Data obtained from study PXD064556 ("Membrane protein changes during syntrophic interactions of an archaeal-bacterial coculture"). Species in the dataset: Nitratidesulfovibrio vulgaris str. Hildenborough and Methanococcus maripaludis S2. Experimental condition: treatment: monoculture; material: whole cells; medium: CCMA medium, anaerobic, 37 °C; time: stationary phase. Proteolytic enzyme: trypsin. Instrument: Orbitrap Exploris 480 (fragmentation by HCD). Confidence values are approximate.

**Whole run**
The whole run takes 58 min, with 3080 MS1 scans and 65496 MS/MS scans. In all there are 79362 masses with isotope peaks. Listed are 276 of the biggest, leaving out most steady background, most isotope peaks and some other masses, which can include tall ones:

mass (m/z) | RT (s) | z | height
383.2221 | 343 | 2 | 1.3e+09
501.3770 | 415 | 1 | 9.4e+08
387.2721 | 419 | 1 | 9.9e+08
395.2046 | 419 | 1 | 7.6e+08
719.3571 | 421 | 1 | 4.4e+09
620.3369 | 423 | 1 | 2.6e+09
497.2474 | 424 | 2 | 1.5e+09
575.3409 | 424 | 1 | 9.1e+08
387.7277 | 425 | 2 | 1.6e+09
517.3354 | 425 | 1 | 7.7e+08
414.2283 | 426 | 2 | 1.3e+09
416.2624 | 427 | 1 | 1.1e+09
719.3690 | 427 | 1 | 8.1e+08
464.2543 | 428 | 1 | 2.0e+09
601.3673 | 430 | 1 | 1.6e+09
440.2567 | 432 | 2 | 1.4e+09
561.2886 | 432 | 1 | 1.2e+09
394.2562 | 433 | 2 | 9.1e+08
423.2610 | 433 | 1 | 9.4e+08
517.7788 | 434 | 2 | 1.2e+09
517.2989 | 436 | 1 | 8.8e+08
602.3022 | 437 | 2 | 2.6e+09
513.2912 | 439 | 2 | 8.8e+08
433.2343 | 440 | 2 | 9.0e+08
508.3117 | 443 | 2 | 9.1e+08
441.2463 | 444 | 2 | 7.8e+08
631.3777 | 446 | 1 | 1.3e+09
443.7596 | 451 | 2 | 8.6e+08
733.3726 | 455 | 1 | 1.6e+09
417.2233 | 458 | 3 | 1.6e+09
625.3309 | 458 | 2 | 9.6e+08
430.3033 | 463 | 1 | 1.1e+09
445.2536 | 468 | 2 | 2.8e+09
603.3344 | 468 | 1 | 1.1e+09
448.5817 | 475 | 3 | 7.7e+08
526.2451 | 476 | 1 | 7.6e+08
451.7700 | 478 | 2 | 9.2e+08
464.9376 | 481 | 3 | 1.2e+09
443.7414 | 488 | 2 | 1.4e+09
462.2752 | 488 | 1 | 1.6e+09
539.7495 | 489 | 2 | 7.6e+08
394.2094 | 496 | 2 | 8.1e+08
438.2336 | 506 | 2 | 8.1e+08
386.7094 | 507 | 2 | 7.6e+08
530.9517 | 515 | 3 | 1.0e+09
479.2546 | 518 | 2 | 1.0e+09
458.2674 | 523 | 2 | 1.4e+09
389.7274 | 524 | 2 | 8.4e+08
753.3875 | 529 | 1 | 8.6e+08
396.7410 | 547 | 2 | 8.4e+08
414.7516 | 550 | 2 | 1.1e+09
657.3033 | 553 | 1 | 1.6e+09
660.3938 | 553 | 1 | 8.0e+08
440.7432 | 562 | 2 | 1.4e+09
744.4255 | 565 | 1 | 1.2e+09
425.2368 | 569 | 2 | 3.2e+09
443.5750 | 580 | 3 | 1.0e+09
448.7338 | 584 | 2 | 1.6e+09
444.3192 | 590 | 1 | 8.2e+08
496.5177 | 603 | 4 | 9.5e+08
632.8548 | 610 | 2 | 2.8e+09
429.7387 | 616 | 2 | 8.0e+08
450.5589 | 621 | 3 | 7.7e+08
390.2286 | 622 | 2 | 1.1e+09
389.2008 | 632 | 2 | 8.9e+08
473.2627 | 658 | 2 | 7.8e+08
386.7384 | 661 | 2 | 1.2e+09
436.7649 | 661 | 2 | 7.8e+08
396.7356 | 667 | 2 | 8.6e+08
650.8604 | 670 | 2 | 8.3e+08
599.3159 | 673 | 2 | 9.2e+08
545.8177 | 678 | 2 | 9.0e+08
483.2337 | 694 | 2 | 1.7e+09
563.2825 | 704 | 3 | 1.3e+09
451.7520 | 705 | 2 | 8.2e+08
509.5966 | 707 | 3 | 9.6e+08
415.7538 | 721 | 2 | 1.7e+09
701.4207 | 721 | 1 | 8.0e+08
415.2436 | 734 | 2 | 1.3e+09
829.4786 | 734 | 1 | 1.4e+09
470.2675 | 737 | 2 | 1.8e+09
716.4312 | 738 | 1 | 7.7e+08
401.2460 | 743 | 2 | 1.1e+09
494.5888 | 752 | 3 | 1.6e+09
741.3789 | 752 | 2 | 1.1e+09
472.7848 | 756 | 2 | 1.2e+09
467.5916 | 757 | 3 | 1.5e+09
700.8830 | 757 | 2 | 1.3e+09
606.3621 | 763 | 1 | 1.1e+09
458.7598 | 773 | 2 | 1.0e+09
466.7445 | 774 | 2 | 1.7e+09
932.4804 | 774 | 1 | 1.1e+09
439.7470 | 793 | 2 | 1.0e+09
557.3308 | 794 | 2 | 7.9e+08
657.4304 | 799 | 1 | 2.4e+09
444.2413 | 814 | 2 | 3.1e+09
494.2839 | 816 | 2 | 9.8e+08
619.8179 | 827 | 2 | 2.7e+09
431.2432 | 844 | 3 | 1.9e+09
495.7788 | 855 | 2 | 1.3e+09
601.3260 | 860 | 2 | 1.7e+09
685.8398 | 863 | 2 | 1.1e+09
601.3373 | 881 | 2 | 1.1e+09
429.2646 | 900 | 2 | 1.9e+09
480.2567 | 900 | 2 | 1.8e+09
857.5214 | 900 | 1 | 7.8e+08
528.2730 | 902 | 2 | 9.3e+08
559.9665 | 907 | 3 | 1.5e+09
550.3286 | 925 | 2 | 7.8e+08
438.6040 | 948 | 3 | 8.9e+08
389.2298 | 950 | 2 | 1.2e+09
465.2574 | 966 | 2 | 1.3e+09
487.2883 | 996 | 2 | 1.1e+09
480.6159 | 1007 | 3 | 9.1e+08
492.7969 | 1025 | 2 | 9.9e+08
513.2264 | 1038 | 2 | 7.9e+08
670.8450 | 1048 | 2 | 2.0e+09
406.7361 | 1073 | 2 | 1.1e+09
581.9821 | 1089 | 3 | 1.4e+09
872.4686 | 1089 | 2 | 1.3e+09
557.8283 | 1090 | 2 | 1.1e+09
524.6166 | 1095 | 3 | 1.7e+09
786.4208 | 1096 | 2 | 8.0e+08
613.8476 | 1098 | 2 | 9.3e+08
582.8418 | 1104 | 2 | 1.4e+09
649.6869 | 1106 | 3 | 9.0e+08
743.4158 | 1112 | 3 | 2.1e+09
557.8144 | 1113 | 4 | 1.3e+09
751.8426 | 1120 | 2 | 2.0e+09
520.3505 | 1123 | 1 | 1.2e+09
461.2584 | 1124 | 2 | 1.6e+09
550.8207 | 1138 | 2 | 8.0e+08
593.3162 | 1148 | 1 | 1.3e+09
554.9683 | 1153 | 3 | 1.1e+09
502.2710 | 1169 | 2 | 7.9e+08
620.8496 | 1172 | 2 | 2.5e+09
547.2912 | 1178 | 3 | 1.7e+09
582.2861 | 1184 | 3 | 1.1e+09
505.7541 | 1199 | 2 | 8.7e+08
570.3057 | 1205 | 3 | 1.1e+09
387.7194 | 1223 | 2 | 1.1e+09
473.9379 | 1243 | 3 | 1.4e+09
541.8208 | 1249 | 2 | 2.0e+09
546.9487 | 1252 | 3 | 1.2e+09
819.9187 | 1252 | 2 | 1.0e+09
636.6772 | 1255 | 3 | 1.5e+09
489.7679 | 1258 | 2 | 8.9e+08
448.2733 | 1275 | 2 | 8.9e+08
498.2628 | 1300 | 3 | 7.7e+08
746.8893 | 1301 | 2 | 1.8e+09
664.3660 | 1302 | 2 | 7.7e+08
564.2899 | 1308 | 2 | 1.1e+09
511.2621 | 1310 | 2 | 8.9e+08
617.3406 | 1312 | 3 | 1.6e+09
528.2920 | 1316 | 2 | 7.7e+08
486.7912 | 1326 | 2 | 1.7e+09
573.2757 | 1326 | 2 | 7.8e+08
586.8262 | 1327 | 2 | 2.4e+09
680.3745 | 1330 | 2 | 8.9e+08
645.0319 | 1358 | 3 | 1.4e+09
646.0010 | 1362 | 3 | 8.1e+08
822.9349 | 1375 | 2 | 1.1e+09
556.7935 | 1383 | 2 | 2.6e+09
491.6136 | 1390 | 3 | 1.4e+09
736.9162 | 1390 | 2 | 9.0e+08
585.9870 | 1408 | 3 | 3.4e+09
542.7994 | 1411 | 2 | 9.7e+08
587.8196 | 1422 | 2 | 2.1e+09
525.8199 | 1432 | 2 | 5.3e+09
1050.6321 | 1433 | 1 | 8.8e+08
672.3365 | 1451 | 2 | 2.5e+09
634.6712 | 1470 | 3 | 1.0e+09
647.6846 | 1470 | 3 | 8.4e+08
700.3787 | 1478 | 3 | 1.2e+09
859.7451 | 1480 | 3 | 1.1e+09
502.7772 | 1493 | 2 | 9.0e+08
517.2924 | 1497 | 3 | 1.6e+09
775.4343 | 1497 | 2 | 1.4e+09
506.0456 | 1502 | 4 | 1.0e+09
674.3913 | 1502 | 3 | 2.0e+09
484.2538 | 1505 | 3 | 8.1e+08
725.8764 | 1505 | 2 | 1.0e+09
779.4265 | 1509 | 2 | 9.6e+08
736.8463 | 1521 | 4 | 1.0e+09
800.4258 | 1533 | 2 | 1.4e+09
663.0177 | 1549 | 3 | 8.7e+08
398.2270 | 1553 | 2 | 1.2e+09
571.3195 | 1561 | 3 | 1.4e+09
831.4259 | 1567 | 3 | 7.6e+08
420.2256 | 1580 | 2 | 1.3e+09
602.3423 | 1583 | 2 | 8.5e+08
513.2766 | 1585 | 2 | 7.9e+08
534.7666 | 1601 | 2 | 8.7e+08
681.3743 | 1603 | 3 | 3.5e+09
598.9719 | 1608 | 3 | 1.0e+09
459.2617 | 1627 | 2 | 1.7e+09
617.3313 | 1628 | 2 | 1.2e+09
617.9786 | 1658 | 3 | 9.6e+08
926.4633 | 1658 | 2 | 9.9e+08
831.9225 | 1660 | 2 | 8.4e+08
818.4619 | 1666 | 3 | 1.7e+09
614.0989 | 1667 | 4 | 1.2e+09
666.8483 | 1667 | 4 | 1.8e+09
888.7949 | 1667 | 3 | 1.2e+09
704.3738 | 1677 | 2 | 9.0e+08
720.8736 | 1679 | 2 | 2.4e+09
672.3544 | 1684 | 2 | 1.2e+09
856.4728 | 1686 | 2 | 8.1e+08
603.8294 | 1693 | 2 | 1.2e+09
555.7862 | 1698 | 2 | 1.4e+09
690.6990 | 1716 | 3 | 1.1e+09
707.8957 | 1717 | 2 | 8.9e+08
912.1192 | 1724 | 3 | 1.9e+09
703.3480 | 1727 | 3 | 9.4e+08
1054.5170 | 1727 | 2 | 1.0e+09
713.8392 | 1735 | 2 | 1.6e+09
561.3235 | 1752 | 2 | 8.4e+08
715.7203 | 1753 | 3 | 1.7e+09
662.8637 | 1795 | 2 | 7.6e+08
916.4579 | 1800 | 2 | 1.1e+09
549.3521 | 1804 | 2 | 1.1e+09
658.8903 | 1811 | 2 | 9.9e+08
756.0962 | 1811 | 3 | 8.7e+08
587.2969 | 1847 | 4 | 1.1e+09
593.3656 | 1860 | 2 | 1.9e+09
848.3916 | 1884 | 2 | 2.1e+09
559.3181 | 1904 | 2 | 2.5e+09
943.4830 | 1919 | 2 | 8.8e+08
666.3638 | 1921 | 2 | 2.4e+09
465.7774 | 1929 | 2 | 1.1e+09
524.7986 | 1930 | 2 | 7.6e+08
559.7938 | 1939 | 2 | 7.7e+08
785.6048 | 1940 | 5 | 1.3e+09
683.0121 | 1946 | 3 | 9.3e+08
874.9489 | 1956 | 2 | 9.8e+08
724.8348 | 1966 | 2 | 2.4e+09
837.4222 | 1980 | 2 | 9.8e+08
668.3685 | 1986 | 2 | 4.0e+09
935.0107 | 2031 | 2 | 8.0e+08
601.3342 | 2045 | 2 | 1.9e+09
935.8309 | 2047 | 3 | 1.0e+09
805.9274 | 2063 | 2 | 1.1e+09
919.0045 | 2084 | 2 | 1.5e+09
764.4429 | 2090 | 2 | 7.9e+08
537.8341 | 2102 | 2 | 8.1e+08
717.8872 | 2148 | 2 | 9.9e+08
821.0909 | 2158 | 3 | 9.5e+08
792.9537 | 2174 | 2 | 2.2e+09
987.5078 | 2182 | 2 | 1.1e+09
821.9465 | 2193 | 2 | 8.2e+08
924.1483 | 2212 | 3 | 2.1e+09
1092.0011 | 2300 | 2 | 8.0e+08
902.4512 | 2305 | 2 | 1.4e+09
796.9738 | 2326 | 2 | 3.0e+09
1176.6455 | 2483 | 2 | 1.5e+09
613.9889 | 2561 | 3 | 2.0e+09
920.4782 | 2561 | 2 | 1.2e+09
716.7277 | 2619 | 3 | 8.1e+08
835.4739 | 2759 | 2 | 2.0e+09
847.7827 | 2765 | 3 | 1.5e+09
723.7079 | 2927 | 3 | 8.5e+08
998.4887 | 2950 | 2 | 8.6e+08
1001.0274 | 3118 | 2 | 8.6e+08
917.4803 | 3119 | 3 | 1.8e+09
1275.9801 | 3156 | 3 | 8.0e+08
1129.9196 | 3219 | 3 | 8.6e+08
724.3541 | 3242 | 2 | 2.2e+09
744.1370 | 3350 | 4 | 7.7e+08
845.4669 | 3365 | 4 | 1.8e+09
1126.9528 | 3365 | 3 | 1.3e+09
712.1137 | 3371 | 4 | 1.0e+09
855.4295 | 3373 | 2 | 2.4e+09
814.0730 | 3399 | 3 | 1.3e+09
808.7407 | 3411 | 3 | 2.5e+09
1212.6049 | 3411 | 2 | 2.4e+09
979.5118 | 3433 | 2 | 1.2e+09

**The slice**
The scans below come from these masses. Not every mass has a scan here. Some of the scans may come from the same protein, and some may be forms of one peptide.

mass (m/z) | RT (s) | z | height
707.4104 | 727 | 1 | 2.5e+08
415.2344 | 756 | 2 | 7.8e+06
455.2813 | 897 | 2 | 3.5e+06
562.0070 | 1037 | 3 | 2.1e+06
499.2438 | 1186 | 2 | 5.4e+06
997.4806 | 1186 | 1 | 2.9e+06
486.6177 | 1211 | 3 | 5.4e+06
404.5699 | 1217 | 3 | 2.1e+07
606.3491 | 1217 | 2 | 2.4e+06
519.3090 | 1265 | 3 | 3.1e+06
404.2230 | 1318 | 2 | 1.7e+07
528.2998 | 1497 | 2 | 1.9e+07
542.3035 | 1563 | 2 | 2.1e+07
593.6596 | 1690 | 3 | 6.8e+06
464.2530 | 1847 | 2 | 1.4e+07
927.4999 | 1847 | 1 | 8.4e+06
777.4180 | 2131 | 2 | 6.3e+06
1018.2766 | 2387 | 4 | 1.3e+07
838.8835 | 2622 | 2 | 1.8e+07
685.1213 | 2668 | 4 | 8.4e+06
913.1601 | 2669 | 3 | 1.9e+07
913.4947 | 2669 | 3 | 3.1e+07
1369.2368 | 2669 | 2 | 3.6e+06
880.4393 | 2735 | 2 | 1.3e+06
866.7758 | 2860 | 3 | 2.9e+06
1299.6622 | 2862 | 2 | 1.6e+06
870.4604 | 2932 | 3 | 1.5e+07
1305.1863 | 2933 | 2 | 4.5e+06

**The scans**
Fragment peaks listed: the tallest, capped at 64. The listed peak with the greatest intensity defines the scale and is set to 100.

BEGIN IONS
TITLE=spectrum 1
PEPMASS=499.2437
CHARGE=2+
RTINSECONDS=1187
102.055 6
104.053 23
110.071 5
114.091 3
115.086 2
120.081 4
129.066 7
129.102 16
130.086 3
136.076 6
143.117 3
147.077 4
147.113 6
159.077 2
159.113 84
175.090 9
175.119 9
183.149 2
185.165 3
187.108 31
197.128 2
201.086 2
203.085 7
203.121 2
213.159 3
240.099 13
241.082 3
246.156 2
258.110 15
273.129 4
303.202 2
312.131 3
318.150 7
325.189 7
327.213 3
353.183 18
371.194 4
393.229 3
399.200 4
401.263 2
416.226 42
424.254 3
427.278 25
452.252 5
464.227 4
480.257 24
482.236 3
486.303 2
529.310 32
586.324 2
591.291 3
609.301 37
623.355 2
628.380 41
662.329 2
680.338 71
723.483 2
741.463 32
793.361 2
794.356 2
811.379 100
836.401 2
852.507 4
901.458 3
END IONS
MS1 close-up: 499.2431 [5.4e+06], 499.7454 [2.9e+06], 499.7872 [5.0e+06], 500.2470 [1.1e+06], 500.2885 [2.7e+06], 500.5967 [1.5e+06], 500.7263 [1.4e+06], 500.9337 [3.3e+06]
Peptide call: SVMAESFAR - firm
Source protein: Low molecular weight phosphotyrosine protein phosphatase (MMP0488, Q6LZY5)
Fragment ions: imm. E (102.055), imm. M (104.053), imm. F (120.081), a2 (159.113), int. MA-CO (175.090), y1 (175.119), b2 (187.108), int. AE (201.086), int. MA (203.085), y2 (246.156), b3 (318.150), y3 (393.229), y4 (480.257), y5-H2O (591.291), y5 (609.301), y6-H2O (662.329), y6 (680.338), y7-H2O (793.361), y7-NH3 (794.356), y7 (811.379)
Likely interfering peptide: EQIVLPSGR [z=2] - b2 (258.110), b3 (371.194), y4 (416.226), y5 (529.310), y6 (628.380), y7 (741.463)

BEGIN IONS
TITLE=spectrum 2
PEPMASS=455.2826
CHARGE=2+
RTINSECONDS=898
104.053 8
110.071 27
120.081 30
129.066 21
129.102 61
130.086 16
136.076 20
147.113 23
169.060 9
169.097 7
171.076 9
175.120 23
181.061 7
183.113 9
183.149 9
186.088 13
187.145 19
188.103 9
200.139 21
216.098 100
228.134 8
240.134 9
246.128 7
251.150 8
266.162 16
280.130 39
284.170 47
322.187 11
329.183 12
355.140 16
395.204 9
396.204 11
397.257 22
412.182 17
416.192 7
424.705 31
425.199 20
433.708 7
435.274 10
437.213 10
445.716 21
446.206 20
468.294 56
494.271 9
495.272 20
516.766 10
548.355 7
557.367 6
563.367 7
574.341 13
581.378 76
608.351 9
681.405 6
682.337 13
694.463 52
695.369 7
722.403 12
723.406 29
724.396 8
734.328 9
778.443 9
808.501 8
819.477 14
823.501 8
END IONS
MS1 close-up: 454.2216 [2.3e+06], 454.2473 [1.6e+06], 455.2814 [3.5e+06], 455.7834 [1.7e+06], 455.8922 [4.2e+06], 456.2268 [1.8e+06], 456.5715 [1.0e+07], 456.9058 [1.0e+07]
Peptide call: SQLLAIHK - firm
Source protein: Phage tail protein (DVU_2604, Q728J9, Nitratidesulfovibrio vulgaris)
Fragment ions: imm. H (110.071), y1-H2O (129.102), y1-NH3 (130.086), y1 (147.113), a2 (188.103), b2 (216.098), y2-H2O (266.162), y2 (284.170), int. AIH (322.187), b3 (329.183), y3 (397.257), int. LAIH (435.274), y4 (468.294), y5 (581.378), y6 (694.463)

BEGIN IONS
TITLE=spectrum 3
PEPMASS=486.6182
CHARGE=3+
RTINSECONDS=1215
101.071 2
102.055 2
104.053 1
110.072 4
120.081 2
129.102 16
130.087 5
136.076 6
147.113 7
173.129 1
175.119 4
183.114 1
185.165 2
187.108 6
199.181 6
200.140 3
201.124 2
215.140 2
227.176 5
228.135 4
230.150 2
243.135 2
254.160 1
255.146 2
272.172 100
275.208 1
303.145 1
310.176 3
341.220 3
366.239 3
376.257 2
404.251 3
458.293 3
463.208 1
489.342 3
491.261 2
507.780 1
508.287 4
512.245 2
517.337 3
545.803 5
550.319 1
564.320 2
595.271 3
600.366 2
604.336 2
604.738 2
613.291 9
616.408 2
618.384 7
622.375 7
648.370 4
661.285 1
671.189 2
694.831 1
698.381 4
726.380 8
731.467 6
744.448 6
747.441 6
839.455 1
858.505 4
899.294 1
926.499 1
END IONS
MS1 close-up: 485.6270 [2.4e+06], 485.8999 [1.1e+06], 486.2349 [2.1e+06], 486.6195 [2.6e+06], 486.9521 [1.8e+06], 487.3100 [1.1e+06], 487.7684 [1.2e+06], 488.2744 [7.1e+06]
Peptide call: ERPETILELTKK with an M+1 precursor - firm
Source protein: Low molecular weight phosphotyrosine protein phosphatase (MMP0488, Q6LZY5)
Fragment ions: a1 (102.055), y1-H2O (129.102), y1-NH3 (130.087), y1 (147.113), y2 (275.208), y6 2+ (366.239), y3 (376.257), y4 (489.342), b4 (512.245), y5-H2O (600.366), b5 (613.291), y5 (618.384), a6 (698.381), b6 (726.380), y6 (731.467), b7 (839.455)

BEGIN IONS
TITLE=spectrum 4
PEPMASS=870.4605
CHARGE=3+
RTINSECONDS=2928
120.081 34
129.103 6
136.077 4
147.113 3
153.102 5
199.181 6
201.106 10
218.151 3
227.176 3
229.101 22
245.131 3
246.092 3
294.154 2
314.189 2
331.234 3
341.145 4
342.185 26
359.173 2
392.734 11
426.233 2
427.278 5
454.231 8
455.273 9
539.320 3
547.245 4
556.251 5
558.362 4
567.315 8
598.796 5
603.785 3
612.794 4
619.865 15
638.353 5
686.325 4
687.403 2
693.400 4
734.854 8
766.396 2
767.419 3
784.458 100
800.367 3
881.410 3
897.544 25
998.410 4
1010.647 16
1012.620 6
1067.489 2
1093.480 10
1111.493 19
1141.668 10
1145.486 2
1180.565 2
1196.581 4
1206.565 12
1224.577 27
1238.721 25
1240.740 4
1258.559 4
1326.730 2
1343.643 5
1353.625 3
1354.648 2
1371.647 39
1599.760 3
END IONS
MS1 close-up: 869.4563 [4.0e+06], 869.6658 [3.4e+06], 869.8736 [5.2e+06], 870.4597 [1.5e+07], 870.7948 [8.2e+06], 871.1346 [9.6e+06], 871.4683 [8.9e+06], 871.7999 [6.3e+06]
Peptide call: LLDETGHDETLFPMLIPENLLAK - firm
Source protein: Proline--tRNA ligase (proS, Q6LZD3)
Fragment ions: imm. F (120.081), y1-H2O (129.103), y1 (147.113), a2 (199.181), int. PM-CO (201.106), y2 (218.151), b2 (227.176), int. PM (229.101), int. FP (245.131), y3 (331.234), int. PEN (341.145), int. PML (342.185), y7 2+ (392.734), int. IPEN (454.231), int. PMLI (455.273), b10-H2O 2+ (547.245), b10 2+ (556.251), y5 (558.362), int. PENLL (567.315), b11-H2O 2+ (603.785), b11 2+ (612.794), y11 2+ (619.865), int. PENLLA (638.353), b12 2+ (686.325), y6 (687.403), y12 2+ (693.400), b13 2+ (734.854), y7 (784.458), b14 2+ (800.367), b8 (881.410), y8 (897.544), b10-H2O (1093.480), b10 (1111.493), y10 (1141.668), a11 (1196.581), b11-H2O (1206.565), b11 (1224.577), y11 (1238.721), a12 (1343.643), b12-H2O (1353.625), b12 (1371.647)

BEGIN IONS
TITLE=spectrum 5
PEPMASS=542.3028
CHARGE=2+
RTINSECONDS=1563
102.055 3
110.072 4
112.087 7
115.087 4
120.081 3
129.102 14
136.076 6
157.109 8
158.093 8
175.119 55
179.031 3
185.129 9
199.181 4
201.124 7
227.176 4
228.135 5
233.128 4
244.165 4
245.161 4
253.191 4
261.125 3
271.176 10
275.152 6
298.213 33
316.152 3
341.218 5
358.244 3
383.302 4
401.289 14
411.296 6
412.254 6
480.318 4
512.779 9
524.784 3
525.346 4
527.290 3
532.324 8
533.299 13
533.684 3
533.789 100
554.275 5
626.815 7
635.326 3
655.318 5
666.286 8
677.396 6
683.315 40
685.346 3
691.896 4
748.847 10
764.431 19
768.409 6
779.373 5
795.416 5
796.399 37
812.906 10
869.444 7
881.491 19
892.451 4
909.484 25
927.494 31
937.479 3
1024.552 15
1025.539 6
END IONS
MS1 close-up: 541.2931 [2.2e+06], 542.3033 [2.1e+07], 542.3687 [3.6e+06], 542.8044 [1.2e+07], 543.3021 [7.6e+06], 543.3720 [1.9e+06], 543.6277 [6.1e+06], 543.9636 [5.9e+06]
Peptide call: RYSFEILR - firm
Source protein: Proline--tRNA ligase (proS, Q6LZD3)
Fragment ions: imm. E (102.055), imm. R-NH3 (112.087), imm. F (120.081), imm. Y (136.076), y1-H2O (157.109), y1-NH3 (158.093), y1 (175.119), int. IL-CO (199.181), int. IL (227.176), y2-NH3 (271.176), y3 (401.289), parent-H2O 2+ (533.299), parent-NH3 2+ (533.789), b4 (554.275), a5 (655.318), b5-NH3 (666.286), y5 (677.396), b5 (683.315), y6 (764.431), a6 (768.409), b6-NH3 (779.373), b6 (796.399), a7 (881.491), b7-NH3 (892.451), b7 (909.484), y7 (927.494)

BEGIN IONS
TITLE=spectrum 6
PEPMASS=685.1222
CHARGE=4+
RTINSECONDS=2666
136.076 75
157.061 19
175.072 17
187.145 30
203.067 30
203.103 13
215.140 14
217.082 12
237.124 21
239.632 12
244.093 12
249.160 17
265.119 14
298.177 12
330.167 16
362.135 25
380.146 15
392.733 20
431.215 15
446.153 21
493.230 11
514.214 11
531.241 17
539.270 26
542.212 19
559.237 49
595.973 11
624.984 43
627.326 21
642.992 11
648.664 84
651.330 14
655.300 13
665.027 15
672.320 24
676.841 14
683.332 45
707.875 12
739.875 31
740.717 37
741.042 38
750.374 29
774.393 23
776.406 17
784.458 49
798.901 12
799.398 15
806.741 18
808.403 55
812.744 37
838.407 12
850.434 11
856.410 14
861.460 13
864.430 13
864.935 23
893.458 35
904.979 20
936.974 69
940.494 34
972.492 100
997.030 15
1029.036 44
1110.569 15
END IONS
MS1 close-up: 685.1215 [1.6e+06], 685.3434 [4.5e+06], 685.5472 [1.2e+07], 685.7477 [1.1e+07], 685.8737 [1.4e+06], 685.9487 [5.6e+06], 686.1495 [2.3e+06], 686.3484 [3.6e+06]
Relative to scan 4, the neutral mass is about 128.10 Da heavier. Recurring here: that scan's y7 and y7 2+. Shifted by that mass, divided by the ion's charge: scan 4's b11 2+ to 676.841 (b12 2+ here), b12 2+ to 750.374 (b13 2+ here), b13 2+ to 798.901 (b14 2+ here).
Peptide call: KLLDETGHDETLFPMLIPENLLAK - tentative
Source protein: Proline--tRNA ligase (proS, Q6LZD3), if the peptide is right
Fragment ions: y7 2+ (392.733), b12 2+ (676.841), b13 2+ (750.374), y7 (784.458), b14 2+ (798.901), b14 2+ 13C (799.398)

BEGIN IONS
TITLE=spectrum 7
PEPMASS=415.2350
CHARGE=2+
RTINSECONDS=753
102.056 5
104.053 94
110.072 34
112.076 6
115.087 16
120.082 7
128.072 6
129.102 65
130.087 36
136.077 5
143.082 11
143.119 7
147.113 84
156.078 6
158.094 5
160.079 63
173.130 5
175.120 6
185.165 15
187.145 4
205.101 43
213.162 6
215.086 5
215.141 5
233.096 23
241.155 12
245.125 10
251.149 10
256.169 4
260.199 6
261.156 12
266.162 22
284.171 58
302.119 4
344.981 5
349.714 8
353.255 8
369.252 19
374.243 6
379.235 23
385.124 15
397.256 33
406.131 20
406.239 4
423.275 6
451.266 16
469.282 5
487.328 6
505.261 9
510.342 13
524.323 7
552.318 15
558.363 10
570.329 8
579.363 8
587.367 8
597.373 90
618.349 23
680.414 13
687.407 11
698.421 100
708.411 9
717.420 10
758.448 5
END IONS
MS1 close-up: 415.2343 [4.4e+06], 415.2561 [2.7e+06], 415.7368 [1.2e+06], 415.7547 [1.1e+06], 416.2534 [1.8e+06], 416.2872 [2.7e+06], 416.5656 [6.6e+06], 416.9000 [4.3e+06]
Peptide call: MTSLLHK - fair / MTSLIHK - speculative
Source protein: Atrazine chlorohydrolase related protein (MMP0378, Q6M093)
Fragment ions (best match): imm. M (104.053), imm. H (110.072), y1-H2O (129.102), y1-NH3 (130.087), y1 (147.113), a2 (205.101), b2-H2O (215.086), b2 (233.096), int. LH (251.149), y2-H2O (266.162), y2 (284.171), b3-H2O (302.119), y6 2+ (349.714), y3 (397.256), int. SLLH (451.266), y4 (510.342), y5-H2O (579.363), y5 (597.373), y6-H2O (680.414), y6 (698.421)
Likely interfering peptide: AAEALINK [z=2] - b2 (143.082), y2 (261.156), y3 (374.243), y4 (487.328), y5 (558.363), y6 (687.407)

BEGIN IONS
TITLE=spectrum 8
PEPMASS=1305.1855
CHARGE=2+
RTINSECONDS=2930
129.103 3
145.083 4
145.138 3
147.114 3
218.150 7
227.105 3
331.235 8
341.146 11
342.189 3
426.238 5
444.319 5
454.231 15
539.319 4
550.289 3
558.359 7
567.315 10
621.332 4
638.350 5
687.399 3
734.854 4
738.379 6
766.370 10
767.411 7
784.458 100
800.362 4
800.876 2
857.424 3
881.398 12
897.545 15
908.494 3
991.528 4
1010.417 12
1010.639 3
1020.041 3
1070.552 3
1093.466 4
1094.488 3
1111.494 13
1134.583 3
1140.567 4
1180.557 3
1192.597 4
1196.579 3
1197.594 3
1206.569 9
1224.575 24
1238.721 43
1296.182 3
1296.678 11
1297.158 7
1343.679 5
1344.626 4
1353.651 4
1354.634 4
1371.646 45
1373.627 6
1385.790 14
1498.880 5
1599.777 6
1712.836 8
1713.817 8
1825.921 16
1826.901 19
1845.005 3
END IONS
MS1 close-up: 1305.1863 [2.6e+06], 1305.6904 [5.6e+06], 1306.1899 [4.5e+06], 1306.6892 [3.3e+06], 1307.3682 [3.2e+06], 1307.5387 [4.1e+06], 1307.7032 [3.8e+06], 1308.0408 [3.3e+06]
Same neutral mass as scan 4, in a different charge state and at about the same time. Recurring here: scan 4's y1, y2, y3, y5, y6, y7, y8 and y11.
Peptide call: LLDETGHDETLFPMLIPENLLAK - firm
Source protein: Proline--tRNA ligase (proS, Q6LZD3)
Fragment ions: y1-H2O (129.103), y1 (147.114), y2 (218.150), int. PE (227.105), y3 (331.235), int. PEN (341.146), y4 (444.319), int. IPEN (454.231), y5 (558.359), int. PENLL (567.315), int. PENLLA (638.350), y6 (687.399), b13 2+ (734.854), a7 (738.379), b7 (766.370), y7 (784.458), b14 2+ (800.362), b8 (881.398), y8 (897.545), y9 (1010.639), b10-H2O (1093.466), b10 (1111.494), y20 2+ (1134.583), a11 (1196.579), b11-H2O (1206.569), b11 (1224.575), y11 (1238.721), parent-H2O 2+ (1296.182), parent-NH3 2+ (1296.678), b12-H2O (1353.651), b12 (1371.646), y12 (1385.790), y13 (1498.880), b15 (1712.836), b16 (1825.921)

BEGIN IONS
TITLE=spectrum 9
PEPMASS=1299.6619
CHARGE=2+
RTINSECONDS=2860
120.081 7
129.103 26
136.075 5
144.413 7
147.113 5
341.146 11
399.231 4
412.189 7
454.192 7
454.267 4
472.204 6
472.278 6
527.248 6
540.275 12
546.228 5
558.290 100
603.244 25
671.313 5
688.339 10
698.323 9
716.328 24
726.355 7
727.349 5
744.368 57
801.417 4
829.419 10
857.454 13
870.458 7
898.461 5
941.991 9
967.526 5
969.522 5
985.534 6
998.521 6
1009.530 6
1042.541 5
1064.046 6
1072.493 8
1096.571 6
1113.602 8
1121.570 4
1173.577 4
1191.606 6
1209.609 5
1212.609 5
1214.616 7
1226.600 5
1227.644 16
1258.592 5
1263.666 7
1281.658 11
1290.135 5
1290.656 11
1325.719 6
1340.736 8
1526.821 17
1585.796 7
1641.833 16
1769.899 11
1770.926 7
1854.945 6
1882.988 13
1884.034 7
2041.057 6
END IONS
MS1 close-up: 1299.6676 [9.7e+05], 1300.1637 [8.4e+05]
Peptide call: GIADDMILQDWLNQKIWPNEAK - firm
Source protein: Atrazine chlorohydrolase related protein (MMP0378, Q6M093)
Fragment ions: y1-H2O (129.103), y1 (147.113), int. PNE (341.146), b5-H2O (454.192), b5 (472.204), y5-H2O (540.275), y5 (558.290), b6 (603.244), b7-H2O (698.323), b7 (716.328), y6-H2O (726.355), y6-NH3 (727.349), y6 (744.368), a8 (801.417), b8 (829.419), y7 (857.454), y15 2+ (941.991), y8-H2O (967.526), y8 (985.534), y16 2+ (998.521), y17 2+ (1064.046), b10 (1072.493), y9-NH3 (1096.571), y9 (1113.602), y18 2+ (1121.570), y20 2+ (1214.616), b21 2+ (1226.600), y10 (1227.644), b11 (1258.592), parent-H2O 2+ (1290.656), y11 (1340.736), y12 (1526.821), y13 (1641.833), y14 (1769.899), b16 (1854.945), y15 (1882.988), b17 (2041.057)

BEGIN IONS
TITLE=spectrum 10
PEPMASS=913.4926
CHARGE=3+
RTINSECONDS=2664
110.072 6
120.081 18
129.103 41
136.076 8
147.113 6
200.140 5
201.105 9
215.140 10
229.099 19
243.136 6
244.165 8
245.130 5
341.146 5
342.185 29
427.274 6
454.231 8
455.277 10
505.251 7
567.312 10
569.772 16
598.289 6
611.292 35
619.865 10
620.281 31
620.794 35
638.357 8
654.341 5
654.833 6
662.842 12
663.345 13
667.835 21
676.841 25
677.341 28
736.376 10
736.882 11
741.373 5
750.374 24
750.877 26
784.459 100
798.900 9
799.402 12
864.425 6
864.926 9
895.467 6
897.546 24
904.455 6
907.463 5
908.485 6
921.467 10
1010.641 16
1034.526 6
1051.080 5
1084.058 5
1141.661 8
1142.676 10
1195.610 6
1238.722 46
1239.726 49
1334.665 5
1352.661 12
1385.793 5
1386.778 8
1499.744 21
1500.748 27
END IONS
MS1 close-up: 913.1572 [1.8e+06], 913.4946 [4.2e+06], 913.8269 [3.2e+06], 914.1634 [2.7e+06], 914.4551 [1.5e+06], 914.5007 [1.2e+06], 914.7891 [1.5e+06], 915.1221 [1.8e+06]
Peptide call: KLLDETGHDETLFPMLIPENLLAK with an M+1 precursor - good
Source protein: Proline--tRNA ligase (proS, Q6LZD3)
Fragment ions: imm. H (110.072), imm. F (120.081), y1-H2O (129.103), y1 (147.113), y2-H2O (200.140), int. PM-CO (201.105), int. TL (215.140), int. PM (229.099), int. FP (245.130), int. PEN (341.146), b6-NH3 2+ (342.185), int. IPEN (454.231), b9 2+ (505.251), int. PENLL (567.312), b10 2+ (569.772), b11-H2O 2+ (611.292), y11 2+ (619.865), int. PENLLA (638.357), b12-H2O 2+ (667.835), b12 2+ (676.841), b12 2+ 13C (677.341), b13-H2O 2+ (741.373), b13 2+ (750.374), b13 2+ 13C (750.877), y7 (784.459), b14 2+ (798.900), b14 2+ 13C (799.402), b15 2+ (864.425), b15 2+ 13C (864.926), y8 (897.546), y10 (1141.661), b21-NH3 2+ (1195.610), y11 (1238.722), y11 13C (1239.726), b12-H2O (1334.665), b12 (1352.661), y12 (1385.793), b13 (1499.744), b13 13C (1500.748)

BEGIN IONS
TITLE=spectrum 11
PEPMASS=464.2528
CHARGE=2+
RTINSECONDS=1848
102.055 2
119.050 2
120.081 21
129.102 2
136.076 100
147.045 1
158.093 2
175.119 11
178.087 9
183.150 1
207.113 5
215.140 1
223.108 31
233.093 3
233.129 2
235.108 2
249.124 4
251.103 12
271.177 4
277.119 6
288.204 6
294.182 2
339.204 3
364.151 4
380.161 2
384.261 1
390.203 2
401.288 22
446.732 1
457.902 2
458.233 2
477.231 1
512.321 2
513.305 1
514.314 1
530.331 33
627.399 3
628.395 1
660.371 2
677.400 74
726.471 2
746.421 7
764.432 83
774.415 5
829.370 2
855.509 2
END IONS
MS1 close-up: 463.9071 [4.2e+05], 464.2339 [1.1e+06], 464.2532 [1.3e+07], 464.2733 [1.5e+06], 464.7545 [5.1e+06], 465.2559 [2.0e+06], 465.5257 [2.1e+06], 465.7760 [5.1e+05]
Relative to scan 5, the neutral mass is about 156.10 Da lighter. Recurring here: that scan's y1, y3, y5 and y6.
Peptide call: YSFEILR - firm
Source protein: Proline--tRNA ligase (proS, Q6LZD3)
Fragment ions: imm. E (102.055), imm. F (120.081), imm. Y (136.076), y1-NH3 (158.093), y1 (175.119), int. SF-CO (207.113), a2 (223.108), b2-H2O (233.093), int. SF (235.108), int. FE-CO (249.124), b2 (251.103), y2-NH3 (271.177), int. FE (277.119), y2 (288.204), y5 2+ (339.204), int. SFE (364.151), b3-H2O (380.161), y3-NH3 (384.261), int. FEI (390.203), y3 (401.288), y4-H2O (512.321), y4-NH3 (513.305), y4 (530.331), y5-NH3 (660.371), y5 (677.400), y6-H2O (746.421), y6 (764.432)

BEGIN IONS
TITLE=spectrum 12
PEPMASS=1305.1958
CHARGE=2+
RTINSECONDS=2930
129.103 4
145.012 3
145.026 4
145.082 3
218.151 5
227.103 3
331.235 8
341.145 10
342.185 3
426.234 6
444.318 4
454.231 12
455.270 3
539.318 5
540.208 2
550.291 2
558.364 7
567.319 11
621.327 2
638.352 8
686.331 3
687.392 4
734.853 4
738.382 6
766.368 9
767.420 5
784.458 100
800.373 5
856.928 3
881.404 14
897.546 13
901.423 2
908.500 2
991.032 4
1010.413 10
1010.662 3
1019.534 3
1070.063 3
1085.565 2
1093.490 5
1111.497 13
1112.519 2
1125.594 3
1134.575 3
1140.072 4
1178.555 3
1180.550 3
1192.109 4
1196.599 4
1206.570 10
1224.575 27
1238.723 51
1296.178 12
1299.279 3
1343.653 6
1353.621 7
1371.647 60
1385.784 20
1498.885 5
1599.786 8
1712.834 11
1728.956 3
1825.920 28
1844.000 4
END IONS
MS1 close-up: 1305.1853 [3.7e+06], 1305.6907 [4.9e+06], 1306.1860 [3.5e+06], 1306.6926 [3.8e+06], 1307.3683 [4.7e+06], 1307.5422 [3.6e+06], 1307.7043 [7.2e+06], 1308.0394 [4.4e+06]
The same neutral mass as scan 4, in a different charge state and at about the same time. The peaks in common include scan 4's b14 2+, y2, y3, y5, y6, y7, y8 and y11.
Peptide call: LLDETGHDETLFPMLIPENLLAK - good
Source protein: Proline--tRNA ligase (proS, Q6LZD3)
Fragment ions: y1-H2O (129.103), y2 (218.151), int. PE (227.103), y3 (331.235), int. PEN (341.145), int. PML (342.185), y4 (444.318), int. IPEN (454.231), int. PMLI (455.270), y5 (558.364), int. PENLL (567.319), int. PENLLA (638.352), b12 2+ (686.331), y6 (687.392), b13 2+ (734.853), a7 (738.382), b7 (766.368), y7-NH3 (767.420), y7 (784.458), b14 2+ (800.373), b15 2+ (856.928), b8 (881.404), y8 (897.546), y17 2+ (991.032), y18 2+ (1019.534), y19 2+ (1070.063), b10-H2O (1093.490), b10 (1111.497), y20-H2O 2+ (1125.594), y20 2+ (1134.575), b20 2+ (1140.072), y21 2+ (1192.109), b21 2+ (1196.599), b11-H2O (1206.570), b11 (1224.575), y11 (1238.723), parent-H2O 2+ (1296.178), a12 (1343.653), b12-H2O (1353.621), b12 (1371.647), y12 (1385.784), y13 (1498.885), b15 (1712.834), y15 (1728.956), b16 (1825.920), y16 (1844.000)

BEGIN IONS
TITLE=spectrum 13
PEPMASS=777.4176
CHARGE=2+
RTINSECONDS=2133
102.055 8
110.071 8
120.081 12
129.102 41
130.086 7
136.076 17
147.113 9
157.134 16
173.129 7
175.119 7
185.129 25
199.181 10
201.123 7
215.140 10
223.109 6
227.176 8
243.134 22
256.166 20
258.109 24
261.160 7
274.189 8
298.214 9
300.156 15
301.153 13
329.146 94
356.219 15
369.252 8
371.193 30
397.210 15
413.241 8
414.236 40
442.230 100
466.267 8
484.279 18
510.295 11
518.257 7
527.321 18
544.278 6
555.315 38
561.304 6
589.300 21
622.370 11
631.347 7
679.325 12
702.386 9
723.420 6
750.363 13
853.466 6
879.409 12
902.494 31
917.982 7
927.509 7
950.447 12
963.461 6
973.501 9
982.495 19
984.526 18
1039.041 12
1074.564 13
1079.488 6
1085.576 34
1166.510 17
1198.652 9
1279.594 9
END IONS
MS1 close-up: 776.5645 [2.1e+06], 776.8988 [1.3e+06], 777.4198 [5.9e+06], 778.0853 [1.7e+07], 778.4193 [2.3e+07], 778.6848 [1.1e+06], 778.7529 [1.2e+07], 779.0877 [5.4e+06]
Peptide call: unknown
A peptide near this m/z would explain some peaks: LAAIEEGKKIISEAEASAESSAK [z=3] - y1 (147.113), b2 (185.129), b3 (256.166), b4 (369.252), y7 (679.325), y8 (750.363), y9 (879.409), y10 (950.447), y11 (1079.488), y12 (1166.510), y13 (1279.594)

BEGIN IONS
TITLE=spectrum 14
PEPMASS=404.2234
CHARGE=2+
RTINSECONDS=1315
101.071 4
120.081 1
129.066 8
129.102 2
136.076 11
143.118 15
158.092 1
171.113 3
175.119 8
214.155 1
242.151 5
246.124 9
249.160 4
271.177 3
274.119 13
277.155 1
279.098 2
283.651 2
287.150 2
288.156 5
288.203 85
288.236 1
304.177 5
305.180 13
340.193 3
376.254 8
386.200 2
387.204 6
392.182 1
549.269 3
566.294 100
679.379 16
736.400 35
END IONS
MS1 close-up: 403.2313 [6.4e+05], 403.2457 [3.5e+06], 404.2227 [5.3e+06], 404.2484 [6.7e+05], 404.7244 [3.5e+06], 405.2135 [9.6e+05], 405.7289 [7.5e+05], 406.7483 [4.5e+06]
Peptide call: AGIYDLR - firm
Source protein: Proline--tRNA ligase (proS, Q6LZD3)
Fragment ions: a2 (101.071), b2 (129.066), imm. Y (136.076), int. GI-CO (143.118), y1-NH3 (158.092), int. GI (171.113), y1 (175.119), a3 (214.155), b3 (242.151), int. IY-CO (249.160), y2-NH3 (271.177), int. IY (277.155), int. YD (279.098), y4 2+ (283.651), y2 (288.203), y5 2+ (340.193), y3-NH3 (386.200), b4-H2O (387.204), int. IYD (392.182), y4-NH3 (549.269), y4 (566.294), y5 (679.379), y6 (736.400)

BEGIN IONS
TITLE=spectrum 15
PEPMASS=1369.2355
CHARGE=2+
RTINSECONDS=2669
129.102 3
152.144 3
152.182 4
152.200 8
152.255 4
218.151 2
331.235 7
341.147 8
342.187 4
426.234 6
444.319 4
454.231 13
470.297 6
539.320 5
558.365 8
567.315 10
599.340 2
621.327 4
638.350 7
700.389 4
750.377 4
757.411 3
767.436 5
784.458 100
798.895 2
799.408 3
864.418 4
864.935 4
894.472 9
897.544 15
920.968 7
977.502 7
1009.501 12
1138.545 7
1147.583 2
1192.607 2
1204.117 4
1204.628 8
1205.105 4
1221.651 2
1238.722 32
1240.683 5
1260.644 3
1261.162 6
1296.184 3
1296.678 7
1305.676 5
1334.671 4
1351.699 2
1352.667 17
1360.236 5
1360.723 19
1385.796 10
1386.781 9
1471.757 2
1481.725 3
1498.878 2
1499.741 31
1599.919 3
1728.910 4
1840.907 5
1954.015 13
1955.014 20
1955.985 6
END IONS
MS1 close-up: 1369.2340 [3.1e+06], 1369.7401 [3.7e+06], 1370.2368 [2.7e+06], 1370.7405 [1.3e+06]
Compared with scan 12, this peptide measures about 128.08 Da heavier. The peaks in common include scan 12's y3, y4, y5, y7, y8, y11, y12 and y13. Moved by the same mass, divided by the ion's charge: scan 12's b8 to 1009.501 (b9 here), b11 to 1352.667 (b12 here), b12 to 1499.741 (b13 here), b12 2+ to 750.377 (b13 2+ here), b13 2+ to 798.895 (b14 2+ here).
Peptide call: KLLDETGHDETLFPMLIPENLLAK - firm
Source protein: Proline--tRNA ligase (proS, Q6LZD3)
Fragment ions: y1-H2O (129.102), y2 (218.151), y3 (331.235), int. PEN (341.147), int. PML (342.187), y4 (444.319), int. IPEN (454.231), b4 (470.297), y5 (558.365), int. PENLL (567.315), b5 (599.340), int. PENLLA (638.350), b6 (700.389), b13 2+ (750.377), b7 (757.411), y7-NH3 (767.436), y7 (784.458), b14 2+ (798.895), b15 2+ (864.418), b8 (894.472), y8 (897.544), b16 2+ (920.968), b17 2+ (977.502), b9 (1009.501), b10 (1138.545), b20 2+ (1147.583), b21 2+ (1204.117), b21 2+ 13C (1204.628), y11 (1238.722), b22 2+ (1260.644), b23 2+ (1296.184), y23-NH3 2+ (1296.678), b12-H2O (1334.671), b12 (1352.667), parent-H2O 2+ (1360.236), parent-NH3 2+ (1360.723), y12 (1385.796), a13 (1471.757), b13-H2O (1481.725), y13 (1498.878), b13 (1499.741), y14 (1599.919), b16 (1840.907), b17 (1954.015), b17 13C (1955.014)

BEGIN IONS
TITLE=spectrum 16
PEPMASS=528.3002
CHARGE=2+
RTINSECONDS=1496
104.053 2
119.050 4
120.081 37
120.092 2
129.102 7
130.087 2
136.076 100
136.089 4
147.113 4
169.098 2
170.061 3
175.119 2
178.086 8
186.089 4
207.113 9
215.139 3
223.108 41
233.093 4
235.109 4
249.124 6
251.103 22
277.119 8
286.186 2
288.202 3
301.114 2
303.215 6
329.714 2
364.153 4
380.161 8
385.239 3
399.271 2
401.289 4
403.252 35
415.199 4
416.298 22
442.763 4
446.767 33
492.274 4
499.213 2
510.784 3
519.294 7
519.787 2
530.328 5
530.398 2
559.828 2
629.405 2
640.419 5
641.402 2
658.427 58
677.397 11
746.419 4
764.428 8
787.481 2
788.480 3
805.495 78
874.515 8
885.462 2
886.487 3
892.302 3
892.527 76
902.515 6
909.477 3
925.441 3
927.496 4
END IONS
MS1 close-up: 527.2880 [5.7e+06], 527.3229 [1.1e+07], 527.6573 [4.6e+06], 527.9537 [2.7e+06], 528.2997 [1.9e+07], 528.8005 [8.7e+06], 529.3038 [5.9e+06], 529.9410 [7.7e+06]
Compared with scan 11, this peptide measures about 128.09 Da heavier. Shared peaks include that scan's b2. Shifted by that mass, divided by the ion's charge: scan 11's y1 to 303.215 (y2 here), y2 to 416.298 (y3 here), y4 to 658.427 (y5 here), y5 to 805.495 (y6 here), y5 2+ to 403.252 (y6 2+ here).
Peptide call: YSFEILRK - firm
Source protein: Proline--tRNA ligase (proS, Q6LZD3)
Fragment ions: imm. F (120.081), y1-H2O (129.102), y1-NH3 (130.087), imm. Y (136.076), y1 (147.113), int. SF-CO (207.113), a2 (223.108), b2-H2O (233.093), int. SF (235.109), int. FE-CO (249.124), b2 (251.103), int. FE (277.119), y2-NH3 (286.186), y2 (303.215), y5 2+ (329.714), int. SFE (364.153), b3-H2O (380.161), y3-NH3 (399.271), y6 2+ (403.252), y3 (416.298), y7 2+ (446.767), parent-H2O 2+ (519.294), parent-NH3 2+ (519.787), y5-H2O (640.419), y5-NH3 (641.402), y5 (658.427), y6-H2O (787.481), y6 (805.495), y7-H2O (874.515), y7 (892.527), b7 (909.477)

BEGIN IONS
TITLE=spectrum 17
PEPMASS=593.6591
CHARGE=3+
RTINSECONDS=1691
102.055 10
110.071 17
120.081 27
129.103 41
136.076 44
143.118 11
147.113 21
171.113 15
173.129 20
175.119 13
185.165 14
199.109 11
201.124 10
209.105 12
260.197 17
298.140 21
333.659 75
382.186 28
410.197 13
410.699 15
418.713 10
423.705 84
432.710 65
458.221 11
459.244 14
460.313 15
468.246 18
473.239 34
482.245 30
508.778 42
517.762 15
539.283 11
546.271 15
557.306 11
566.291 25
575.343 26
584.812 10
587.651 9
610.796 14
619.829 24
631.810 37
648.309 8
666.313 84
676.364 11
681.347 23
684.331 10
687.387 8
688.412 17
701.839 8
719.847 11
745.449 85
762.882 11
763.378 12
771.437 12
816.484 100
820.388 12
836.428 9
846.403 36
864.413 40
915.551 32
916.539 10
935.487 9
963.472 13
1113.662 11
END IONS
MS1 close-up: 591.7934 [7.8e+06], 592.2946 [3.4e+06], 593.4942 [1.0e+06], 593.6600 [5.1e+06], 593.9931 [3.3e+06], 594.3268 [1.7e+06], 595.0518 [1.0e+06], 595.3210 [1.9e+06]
Peptide call: AHRWDPTVAGIDTVLK - firm
Source protein: Atrazine chlorohydrolase related protein (MMP0378, Q6M093)
Fragment ions: imm. H (110.071), y1-H2O (129.103), int. VA-CO (143.118), y1 (147.113), int. VA (171.113), int. TV-CO (173.129), int. PT (199.109), int. TV (201.124), b2 (209.105), y2 (260.197), b5 2+ (333.659), b6 2+ (382.186), b7-H2O 2+ (423.705), b7 2+ (432.710), y4 (460.313), b8-H2O 2+ (473.239), b8 2+ (482.245), b9 2+ (517.762), b10 2+ (546.271), y5 (575.343), parent-H2O 3+ (587.651), b5-H2O (648.309), b5 (666.313), y7 (745.449), y8 (816.484), b7-H2O (846.403), b7 (864.413), y9 (915.551), a8 (935.487), b8 (963.472), y11 (1113.662)

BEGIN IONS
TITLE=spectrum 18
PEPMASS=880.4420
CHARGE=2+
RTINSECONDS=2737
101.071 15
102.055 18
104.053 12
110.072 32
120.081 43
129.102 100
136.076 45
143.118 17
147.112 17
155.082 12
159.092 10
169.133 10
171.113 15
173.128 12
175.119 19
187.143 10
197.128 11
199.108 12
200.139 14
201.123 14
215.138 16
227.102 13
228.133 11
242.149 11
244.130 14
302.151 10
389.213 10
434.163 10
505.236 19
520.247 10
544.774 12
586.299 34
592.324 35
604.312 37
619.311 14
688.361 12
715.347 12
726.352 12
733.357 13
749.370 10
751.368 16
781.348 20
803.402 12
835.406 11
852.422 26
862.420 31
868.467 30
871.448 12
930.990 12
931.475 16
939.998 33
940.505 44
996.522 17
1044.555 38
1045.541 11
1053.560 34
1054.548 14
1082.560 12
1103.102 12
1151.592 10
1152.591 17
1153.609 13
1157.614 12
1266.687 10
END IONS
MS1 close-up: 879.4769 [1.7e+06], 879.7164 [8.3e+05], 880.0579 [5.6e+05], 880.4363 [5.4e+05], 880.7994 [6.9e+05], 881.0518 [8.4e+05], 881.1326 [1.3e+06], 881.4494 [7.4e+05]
Relative to scan 9, this peptide measures about 838.44 Da lighter. Shared peaks include scan 9's y1. Shifted by that mass: that scan's y10 to 389.213 (y3 here), y13 to 803.402 (y6 here), y15 to 1044.555 (y8 here).
Peptide call: GIADDMILQDWLNQK - firm
Source protein: Atrazine chlorohydrolase related protein (MMP0378, Q6M093)
Fragment ions: imm. Q (101.071), imm. M (104.053), y1-H2O (129.102), a2 (143.118), y1 (147.112), imm. W (159.092), b2 (171.113), b3 (242.149), y3 (389.213), y6 (803.402), y8 (1044.555), y9 (1157.614)

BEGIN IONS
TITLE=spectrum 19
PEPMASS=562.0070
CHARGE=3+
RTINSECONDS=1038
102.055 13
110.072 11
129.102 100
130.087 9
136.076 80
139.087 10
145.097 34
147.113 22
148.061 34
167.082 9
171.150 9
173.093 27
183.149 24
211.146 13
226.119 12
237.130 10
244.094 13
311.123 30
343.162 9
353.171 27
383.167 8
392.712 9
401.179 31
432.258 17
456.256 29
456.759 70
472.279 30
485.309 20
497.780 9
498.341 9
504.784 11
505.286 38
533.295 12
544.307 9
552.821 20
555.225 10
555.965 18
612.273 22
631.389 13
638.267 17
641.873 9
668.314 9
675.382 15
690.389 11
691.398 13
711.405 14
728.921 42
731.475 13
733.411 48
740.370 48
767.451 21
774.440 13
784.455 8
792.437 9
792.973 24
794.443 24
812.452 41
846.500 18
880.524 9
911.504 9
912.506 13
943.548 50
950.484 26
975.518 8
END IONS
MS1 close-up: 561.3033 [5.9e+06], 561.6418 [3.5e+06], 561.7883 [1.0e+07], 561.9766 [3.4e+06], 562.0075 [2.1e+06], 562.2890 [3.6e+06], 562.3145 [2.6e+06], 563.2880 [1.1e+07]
Peptide call: VKERPETILELTKK - good
Source protein: Low molecular weight phosphotyrosine protein phosphatase (MMP0488, Q6LZY5)
Fragment ions: imm. E (102.055), y1-H2O (129.102), y1-NH3 (130.087), y1 (147.113), b2-NH3 (211.146), y12 2+ (728.921), y6 (731.475), y13-NH3 2+ (784.455), y13 2+ (792.973)
Likely interfering peptide: TAAKLPETYE [z=2] - y1 (148.061), b2 (173.093), y2 (311.123), b5 (485.309), y5 (638.267), b7 (711.405), b8 (812.452), y8 (950.484), b9 (975.518)

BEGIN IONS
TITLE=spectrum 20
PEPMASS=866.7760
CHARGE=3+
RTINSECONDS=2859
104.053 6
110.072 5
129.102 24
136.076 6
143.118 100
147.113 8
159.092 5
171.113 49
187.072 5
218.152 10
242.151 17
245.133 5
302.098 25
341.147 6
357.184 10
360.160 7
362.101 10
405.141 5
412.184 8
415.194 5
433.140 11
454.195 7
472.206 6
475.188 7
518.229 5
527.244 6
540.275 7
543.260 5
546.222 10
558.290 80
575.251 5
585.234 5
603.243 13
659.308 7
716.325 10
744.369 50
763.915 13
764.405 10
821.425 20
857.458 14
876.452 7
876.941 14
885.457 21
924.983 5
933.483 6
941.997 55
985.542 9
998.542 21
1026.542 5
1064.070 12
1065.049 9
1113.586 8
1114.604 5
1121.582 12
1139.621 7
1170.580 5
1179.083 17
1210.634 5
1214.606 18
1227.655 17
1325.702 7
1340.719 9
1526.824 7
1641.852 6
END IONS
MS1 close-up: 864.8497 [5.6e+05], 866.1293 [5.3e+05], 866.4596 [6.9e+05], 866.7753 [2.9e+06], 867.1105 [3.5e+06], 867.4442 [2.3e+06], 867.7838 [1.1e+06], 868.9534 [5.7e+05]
Same neutral mass as scan 9, at another charge and at about the same time. Recurring here: scan 9's y10, y11, y12, y13, y15 2+, y16 2+, y18 2+ and y20 2+.
Peptide call: GIADDMILQDWLNQKIWPNEAK - firm
Source protein: Atrazine chlorohydrolase related protein (MMP0378, Q6M093)
Fragment ions: imm. M (104.053), y1-H2O (129.102), a2 (143.118), y1 (147.113), imm. W (159.092), b2 (171.113), int. AD (187.072), y2 (218.152), b3 (242.151), int. MI (245.133), int. ADD (302.098), int. PNE (341.147), b4 (357.184), int. DMI (360.160), int. DDM (362.101), int. PNEA (412.184), int. ADDM (433.140), b5-H2O (454.195), b5 (472.206), int. DDMI (475.188), y5-H2O (540.275), int. LQDW (543.260), y5 (558.290), a6 (575.251), b6-H2O (585.234), b6 (603.243), b7 (716.325), y6 (744.369), y12 2+ (763.915), y13 2+ (821.425), y7 (857.458), y14-H2O 2+ (876.452), y14-NH3 2+ (876.941), y14 2+ (885.457), y15-NH3 2+ (933.483), y15 2+ (941.997), y8 (985.542), y16 2+ (998.542), y17 2+ (1064.070), y18 2+ (1121.582), y19-NH3 2+ (1170.580), y19 2+ (1179.083), y10-NH3 (1210.634), y20 2+ (1214.606), y10 (1227.655), y11 (1340.719), y12 (1526.824), y13 (1641.852)

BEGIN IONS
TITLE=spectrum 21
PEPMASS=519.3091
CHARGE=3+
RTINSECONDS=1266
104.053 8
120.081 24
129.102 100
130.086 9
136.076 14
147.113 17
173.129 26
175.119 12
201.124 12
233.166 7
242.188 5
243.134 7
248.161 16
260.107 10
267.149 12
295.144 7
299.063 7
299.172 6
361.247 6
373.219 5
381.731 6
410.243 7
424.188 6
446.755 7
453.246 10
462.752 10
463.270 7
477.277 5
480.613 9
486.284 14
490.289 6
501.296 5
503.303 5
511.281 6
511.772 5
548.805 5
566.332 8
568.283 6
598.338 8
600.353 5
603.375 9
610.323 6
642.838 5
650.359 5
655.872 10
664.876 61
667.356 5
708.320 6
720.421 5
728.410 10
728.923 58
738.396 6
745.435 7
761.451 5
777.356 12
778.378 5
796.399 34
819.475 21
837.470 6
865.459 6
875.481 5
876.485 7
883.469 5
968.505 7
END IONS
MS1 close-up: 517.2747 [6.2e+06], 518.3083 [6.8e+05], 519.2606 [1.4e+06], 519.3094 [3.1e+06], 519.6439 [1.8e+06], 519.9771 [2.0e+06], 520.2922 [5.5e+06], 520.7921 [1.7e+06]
Against scan 19, the neutral mass is about 128.09 Da lighter. The peaks in common include that scan's y1. Moved by the same mass, divided by the ion's charge: that scan's y6 to 603.375 (y5 here), y12 2+ to 664.876 (y11 2+ here), y13 2+ to 728.923 (y12 2+ here).
Peptide call: VKERPETILELTK - firm
Source protein: Low molecular weight phosphotyrosine protein phosphatase (MMP0488, Q6LZY5)
Fragment ions: y1-H2O (129.102), y1-NH3 (130.086), y1 (147.113), y2 (248.161), y3 (361.247), b8 2+ (477.277), y12 3+ (486.284), y4 (490.289), b10 2+ (598.338), y10 2+ (600.353), y5 (603.375), y11-H2O 2+ (655.872), y11 2+ (664.876), y12 2+ (728.923)
Likely interfering peptide: ARNPEVALEMAETK [z=3] - b5 (568.283), b6 (667.356), y6 (708.320), b7 (738.396)

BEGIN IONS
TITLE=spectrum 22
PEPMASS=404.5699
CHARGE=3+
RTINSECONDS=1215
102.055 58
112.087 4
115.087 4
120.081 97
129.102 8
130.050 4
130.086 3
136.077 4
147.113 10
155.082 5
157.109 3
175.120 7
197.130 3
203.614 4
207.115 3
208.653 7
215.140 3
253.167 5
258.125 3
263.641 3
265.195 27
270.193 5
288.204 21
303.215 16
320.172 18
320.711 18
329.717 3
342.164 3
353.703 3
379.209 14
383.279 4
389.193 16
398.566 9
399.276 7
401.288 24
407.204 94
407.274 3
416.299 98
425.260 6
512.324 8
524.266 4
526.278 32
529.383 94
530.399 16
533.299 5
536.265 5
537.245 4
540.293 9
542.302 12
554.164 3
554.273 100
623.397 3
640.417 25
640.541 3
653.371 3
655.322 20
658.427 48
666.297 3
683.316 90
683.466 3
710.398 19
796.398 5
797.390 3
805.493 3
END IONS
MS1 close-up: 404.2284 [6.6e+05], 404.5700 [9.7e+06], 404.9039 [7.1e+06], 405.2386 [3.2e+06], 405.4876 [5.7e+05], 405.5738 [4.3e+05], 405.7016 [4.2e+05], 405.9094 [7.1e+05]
Against scan 5, the neutral mass is about 128.10 Da heavier. Recurring here: that scan's b4, b5 and b6. Moved by the same mass: scan 5's y1 to 303.215 (y2 here), y3 to 529.383 (y4 here), y5 to 805.493 (y6 here).
Peptide call: RYSFEILRK - firm
Source protein: Proline--tRNA ligase (proS, Q6LZD3)
Fragment ions: imm. E (102.055), imm. R-NH3 (112.087), imm. F (120.081), y1-H2O (129.102), y1-NH3 (130.086), imm. Y (136.077), y1 (147.113), y3 2+ (208.653), y4 2+ (265.195), int. LR (270.193), y2 (303.215), b2 (320.172), y5-H2O 2+ (320.711), y5 2+ (329.717), b5 2+ (342.164), a3 (379.209), int. ILR (383.279), b3-H2O (389.193), parent-H2O 3+ (398.566), y3-NH3 (399.276), b3 (407.204), y3 (416.299), int. EILR (512.324), a4 (526.278), y4 (529.383), b8 2+ (533.299), b4-H2O (536.265), b4-NH3 (537.245), b4 (554.273), y5-H2O (640.417), a5 (655.322), y5 (658.427), b5 (683.316), b6 (796.398), y6 (805.493)

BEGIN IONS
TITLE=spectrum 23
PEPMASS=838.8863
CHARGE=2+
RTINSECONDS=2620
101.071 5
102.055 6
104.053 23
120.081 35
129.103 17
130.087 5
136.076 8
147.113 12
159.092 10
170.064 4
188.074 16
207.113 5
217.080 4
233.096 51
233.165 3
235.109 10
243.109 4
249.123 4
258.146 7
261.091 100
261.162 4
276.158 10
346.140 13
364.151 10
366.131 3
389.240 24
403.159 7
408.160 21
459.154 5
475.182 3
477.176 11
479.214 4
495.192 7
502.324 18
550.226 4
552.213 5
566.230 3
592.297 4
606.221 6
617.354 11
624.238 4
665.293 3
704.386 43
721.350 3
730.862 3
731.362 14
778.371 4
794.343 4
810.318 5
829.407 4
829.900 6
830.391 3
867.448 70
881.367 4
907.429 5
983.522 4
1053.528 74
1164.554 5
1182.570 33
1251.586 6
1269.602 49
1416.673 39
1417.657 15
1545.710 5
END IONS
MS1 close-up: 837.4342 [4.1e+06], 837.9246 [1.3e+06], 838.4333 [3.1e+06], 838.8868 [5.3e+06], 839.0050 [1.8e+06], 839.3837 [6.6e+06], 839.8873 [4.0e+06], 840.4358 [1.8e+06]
Peptide call: MEFSEWYSDILEK - firm
Source protein: Proline--tRNA ligase (proS, Q6LZD3)
Fragment ions: imm. E (102.055), imm. M (104.053), imm. F (120.081), y1-H2O (129.103), y1-NH3 (130.087), imm. Y (136.076), y1 (147.113), imm. W (159.092), int. FS-CO (207.113), int. SE (217.080), a2 (233.096), int. FS (235.109), y2-H2O (258.146), b2 (261.091), y2 (276.158), int. EFS-H2O (346.140), int. EFS (364.151), int. YSD (366.131), y3 (389.240), int. SEW (403.159), b3 (408.160), b4-H2O (477.176), int. YSDI (479.214), b4 (495.192), y4 (502.324), int. WYSD (552.213), int. SEWY (566.230), b5-H2O (606.221), y5 (617.354), b5 (624.238), y6 (704.386), b6 (810.318), y7 (867.448), y8 (1053.528), y9-H2O (1164.554), y9 (1182.570), y10-H2O (1251.586), y10 (1269.602), y11 (1416.673), y12 (1545.710)

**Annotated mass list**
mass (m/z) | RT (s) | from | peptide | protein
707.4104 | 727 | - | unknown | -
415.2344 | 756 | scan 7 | MTSLLHK (I or L uncertain) | Atrazine chlorohydrolase related protein (Q6M093)
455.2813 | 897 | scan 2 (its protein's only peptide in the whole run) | SQLLAIHK | Phage tail protein (Q728J9) (rests on one peptide)
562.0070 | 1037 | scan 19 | VKERPETILELTKK | Low molecular weight phosphotyrosine protein phosphatase (Q6LZY5)
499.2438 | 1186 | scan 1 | SVMAESFAR | Low molecular weight phosphotyrosine protein phosphatase (Q6LZY5)
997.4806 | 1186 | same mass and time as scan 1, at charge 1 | SVMAESFAR | Low molecular weight phosphotyrosine protein phosphatase (Q6LZY5)
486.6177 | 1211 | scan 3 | ERPETILELTKK with an M+1 precursor | Low molecular weight phosphotyrosine protein phosphatase (Q6LZY5)
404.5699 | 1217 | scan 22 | RYSFEILRK | proS
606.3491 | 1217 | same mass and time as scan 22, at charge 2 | RYSFEILRK | proS
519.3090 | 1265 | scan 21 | VKERPETILELTK | Low molecular weight phosphotyrosine protein phosphatase (Q6LZY5)
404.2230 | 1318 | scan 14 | AGIYDLR | proS
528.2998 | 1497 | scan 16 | YSFEILRK | proS
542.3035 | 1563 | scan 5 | RYSFEILR | proS
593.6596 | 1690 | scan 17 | AHRWDPTVAGIDTVLK | Atrazine chlorohydrolase related protein (Q6M093)
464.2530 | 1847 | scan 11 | YSFEILR | proS
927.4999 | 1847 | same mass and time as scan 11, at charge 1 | YSFEILR | proS
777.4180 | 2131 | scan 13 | unknown | -
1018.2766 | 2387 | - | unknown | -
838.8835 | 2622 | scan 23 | MEFSEWYSDILEK | proS
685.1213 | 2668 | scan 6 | KLLDETGHDETLFPMLIPENLLAK (uncertain) | proS, if the peptide is right
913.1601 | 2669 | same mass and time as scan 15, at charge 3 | KLLDETGHDETLFPMLIPENLLAK | proS
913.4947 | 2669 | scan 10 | KLLDETGHDETLFPMLIPENLLAK with an M+1 precursor | proS
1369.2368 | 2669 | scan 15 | KLLDETGHDETLFPMLIPENLLAK | proS
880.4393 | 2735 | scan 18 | GIADDMILQDWLNQK | Atrazine chlorohydrolase related protein (Q6M093)
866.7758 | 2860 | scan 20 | GIADDMILQDWLNQKIWPNEAK | Atrazine chlorohydrolase related protein (Q6M093)
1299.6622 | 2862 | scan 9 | GIADDMILQDWLNQKIWPNEAK | Atrazine chlorohydrolase related protein (Q6M093)
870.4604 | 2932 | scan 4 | LLDETGHDETLFPMLIPENLLAK | proS
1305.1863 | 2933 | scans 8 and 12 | LLDETGHDETLFPMLIPENLLAK | proS

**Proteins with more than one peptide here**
- Scans 1, 3, 19 and 21: 4 peptides of Low molecular weight phosphotyrosine protein phosphatase (MMP0488, Q6LZY5). These scans cover residues 23-31 and 63-76 of its 136 residues.
- Scans 4, 5, 8, 10, 11, 12, 14, 15, 16, 22 and 23: 8 peptides of Proline--tRNA ligase (proS, Q6LZD3). These scans cover residues 1-20 and 38-69 of its 460 residues. Scan 6 may belong here too.
- Scans 7, 9, 17, 18 and 20: 4 peptides of Atrazine chlorohydrolase related protein (MMP0378, Q6M093). These scans cover residues 80-101 and 323-345 of its 427 residues.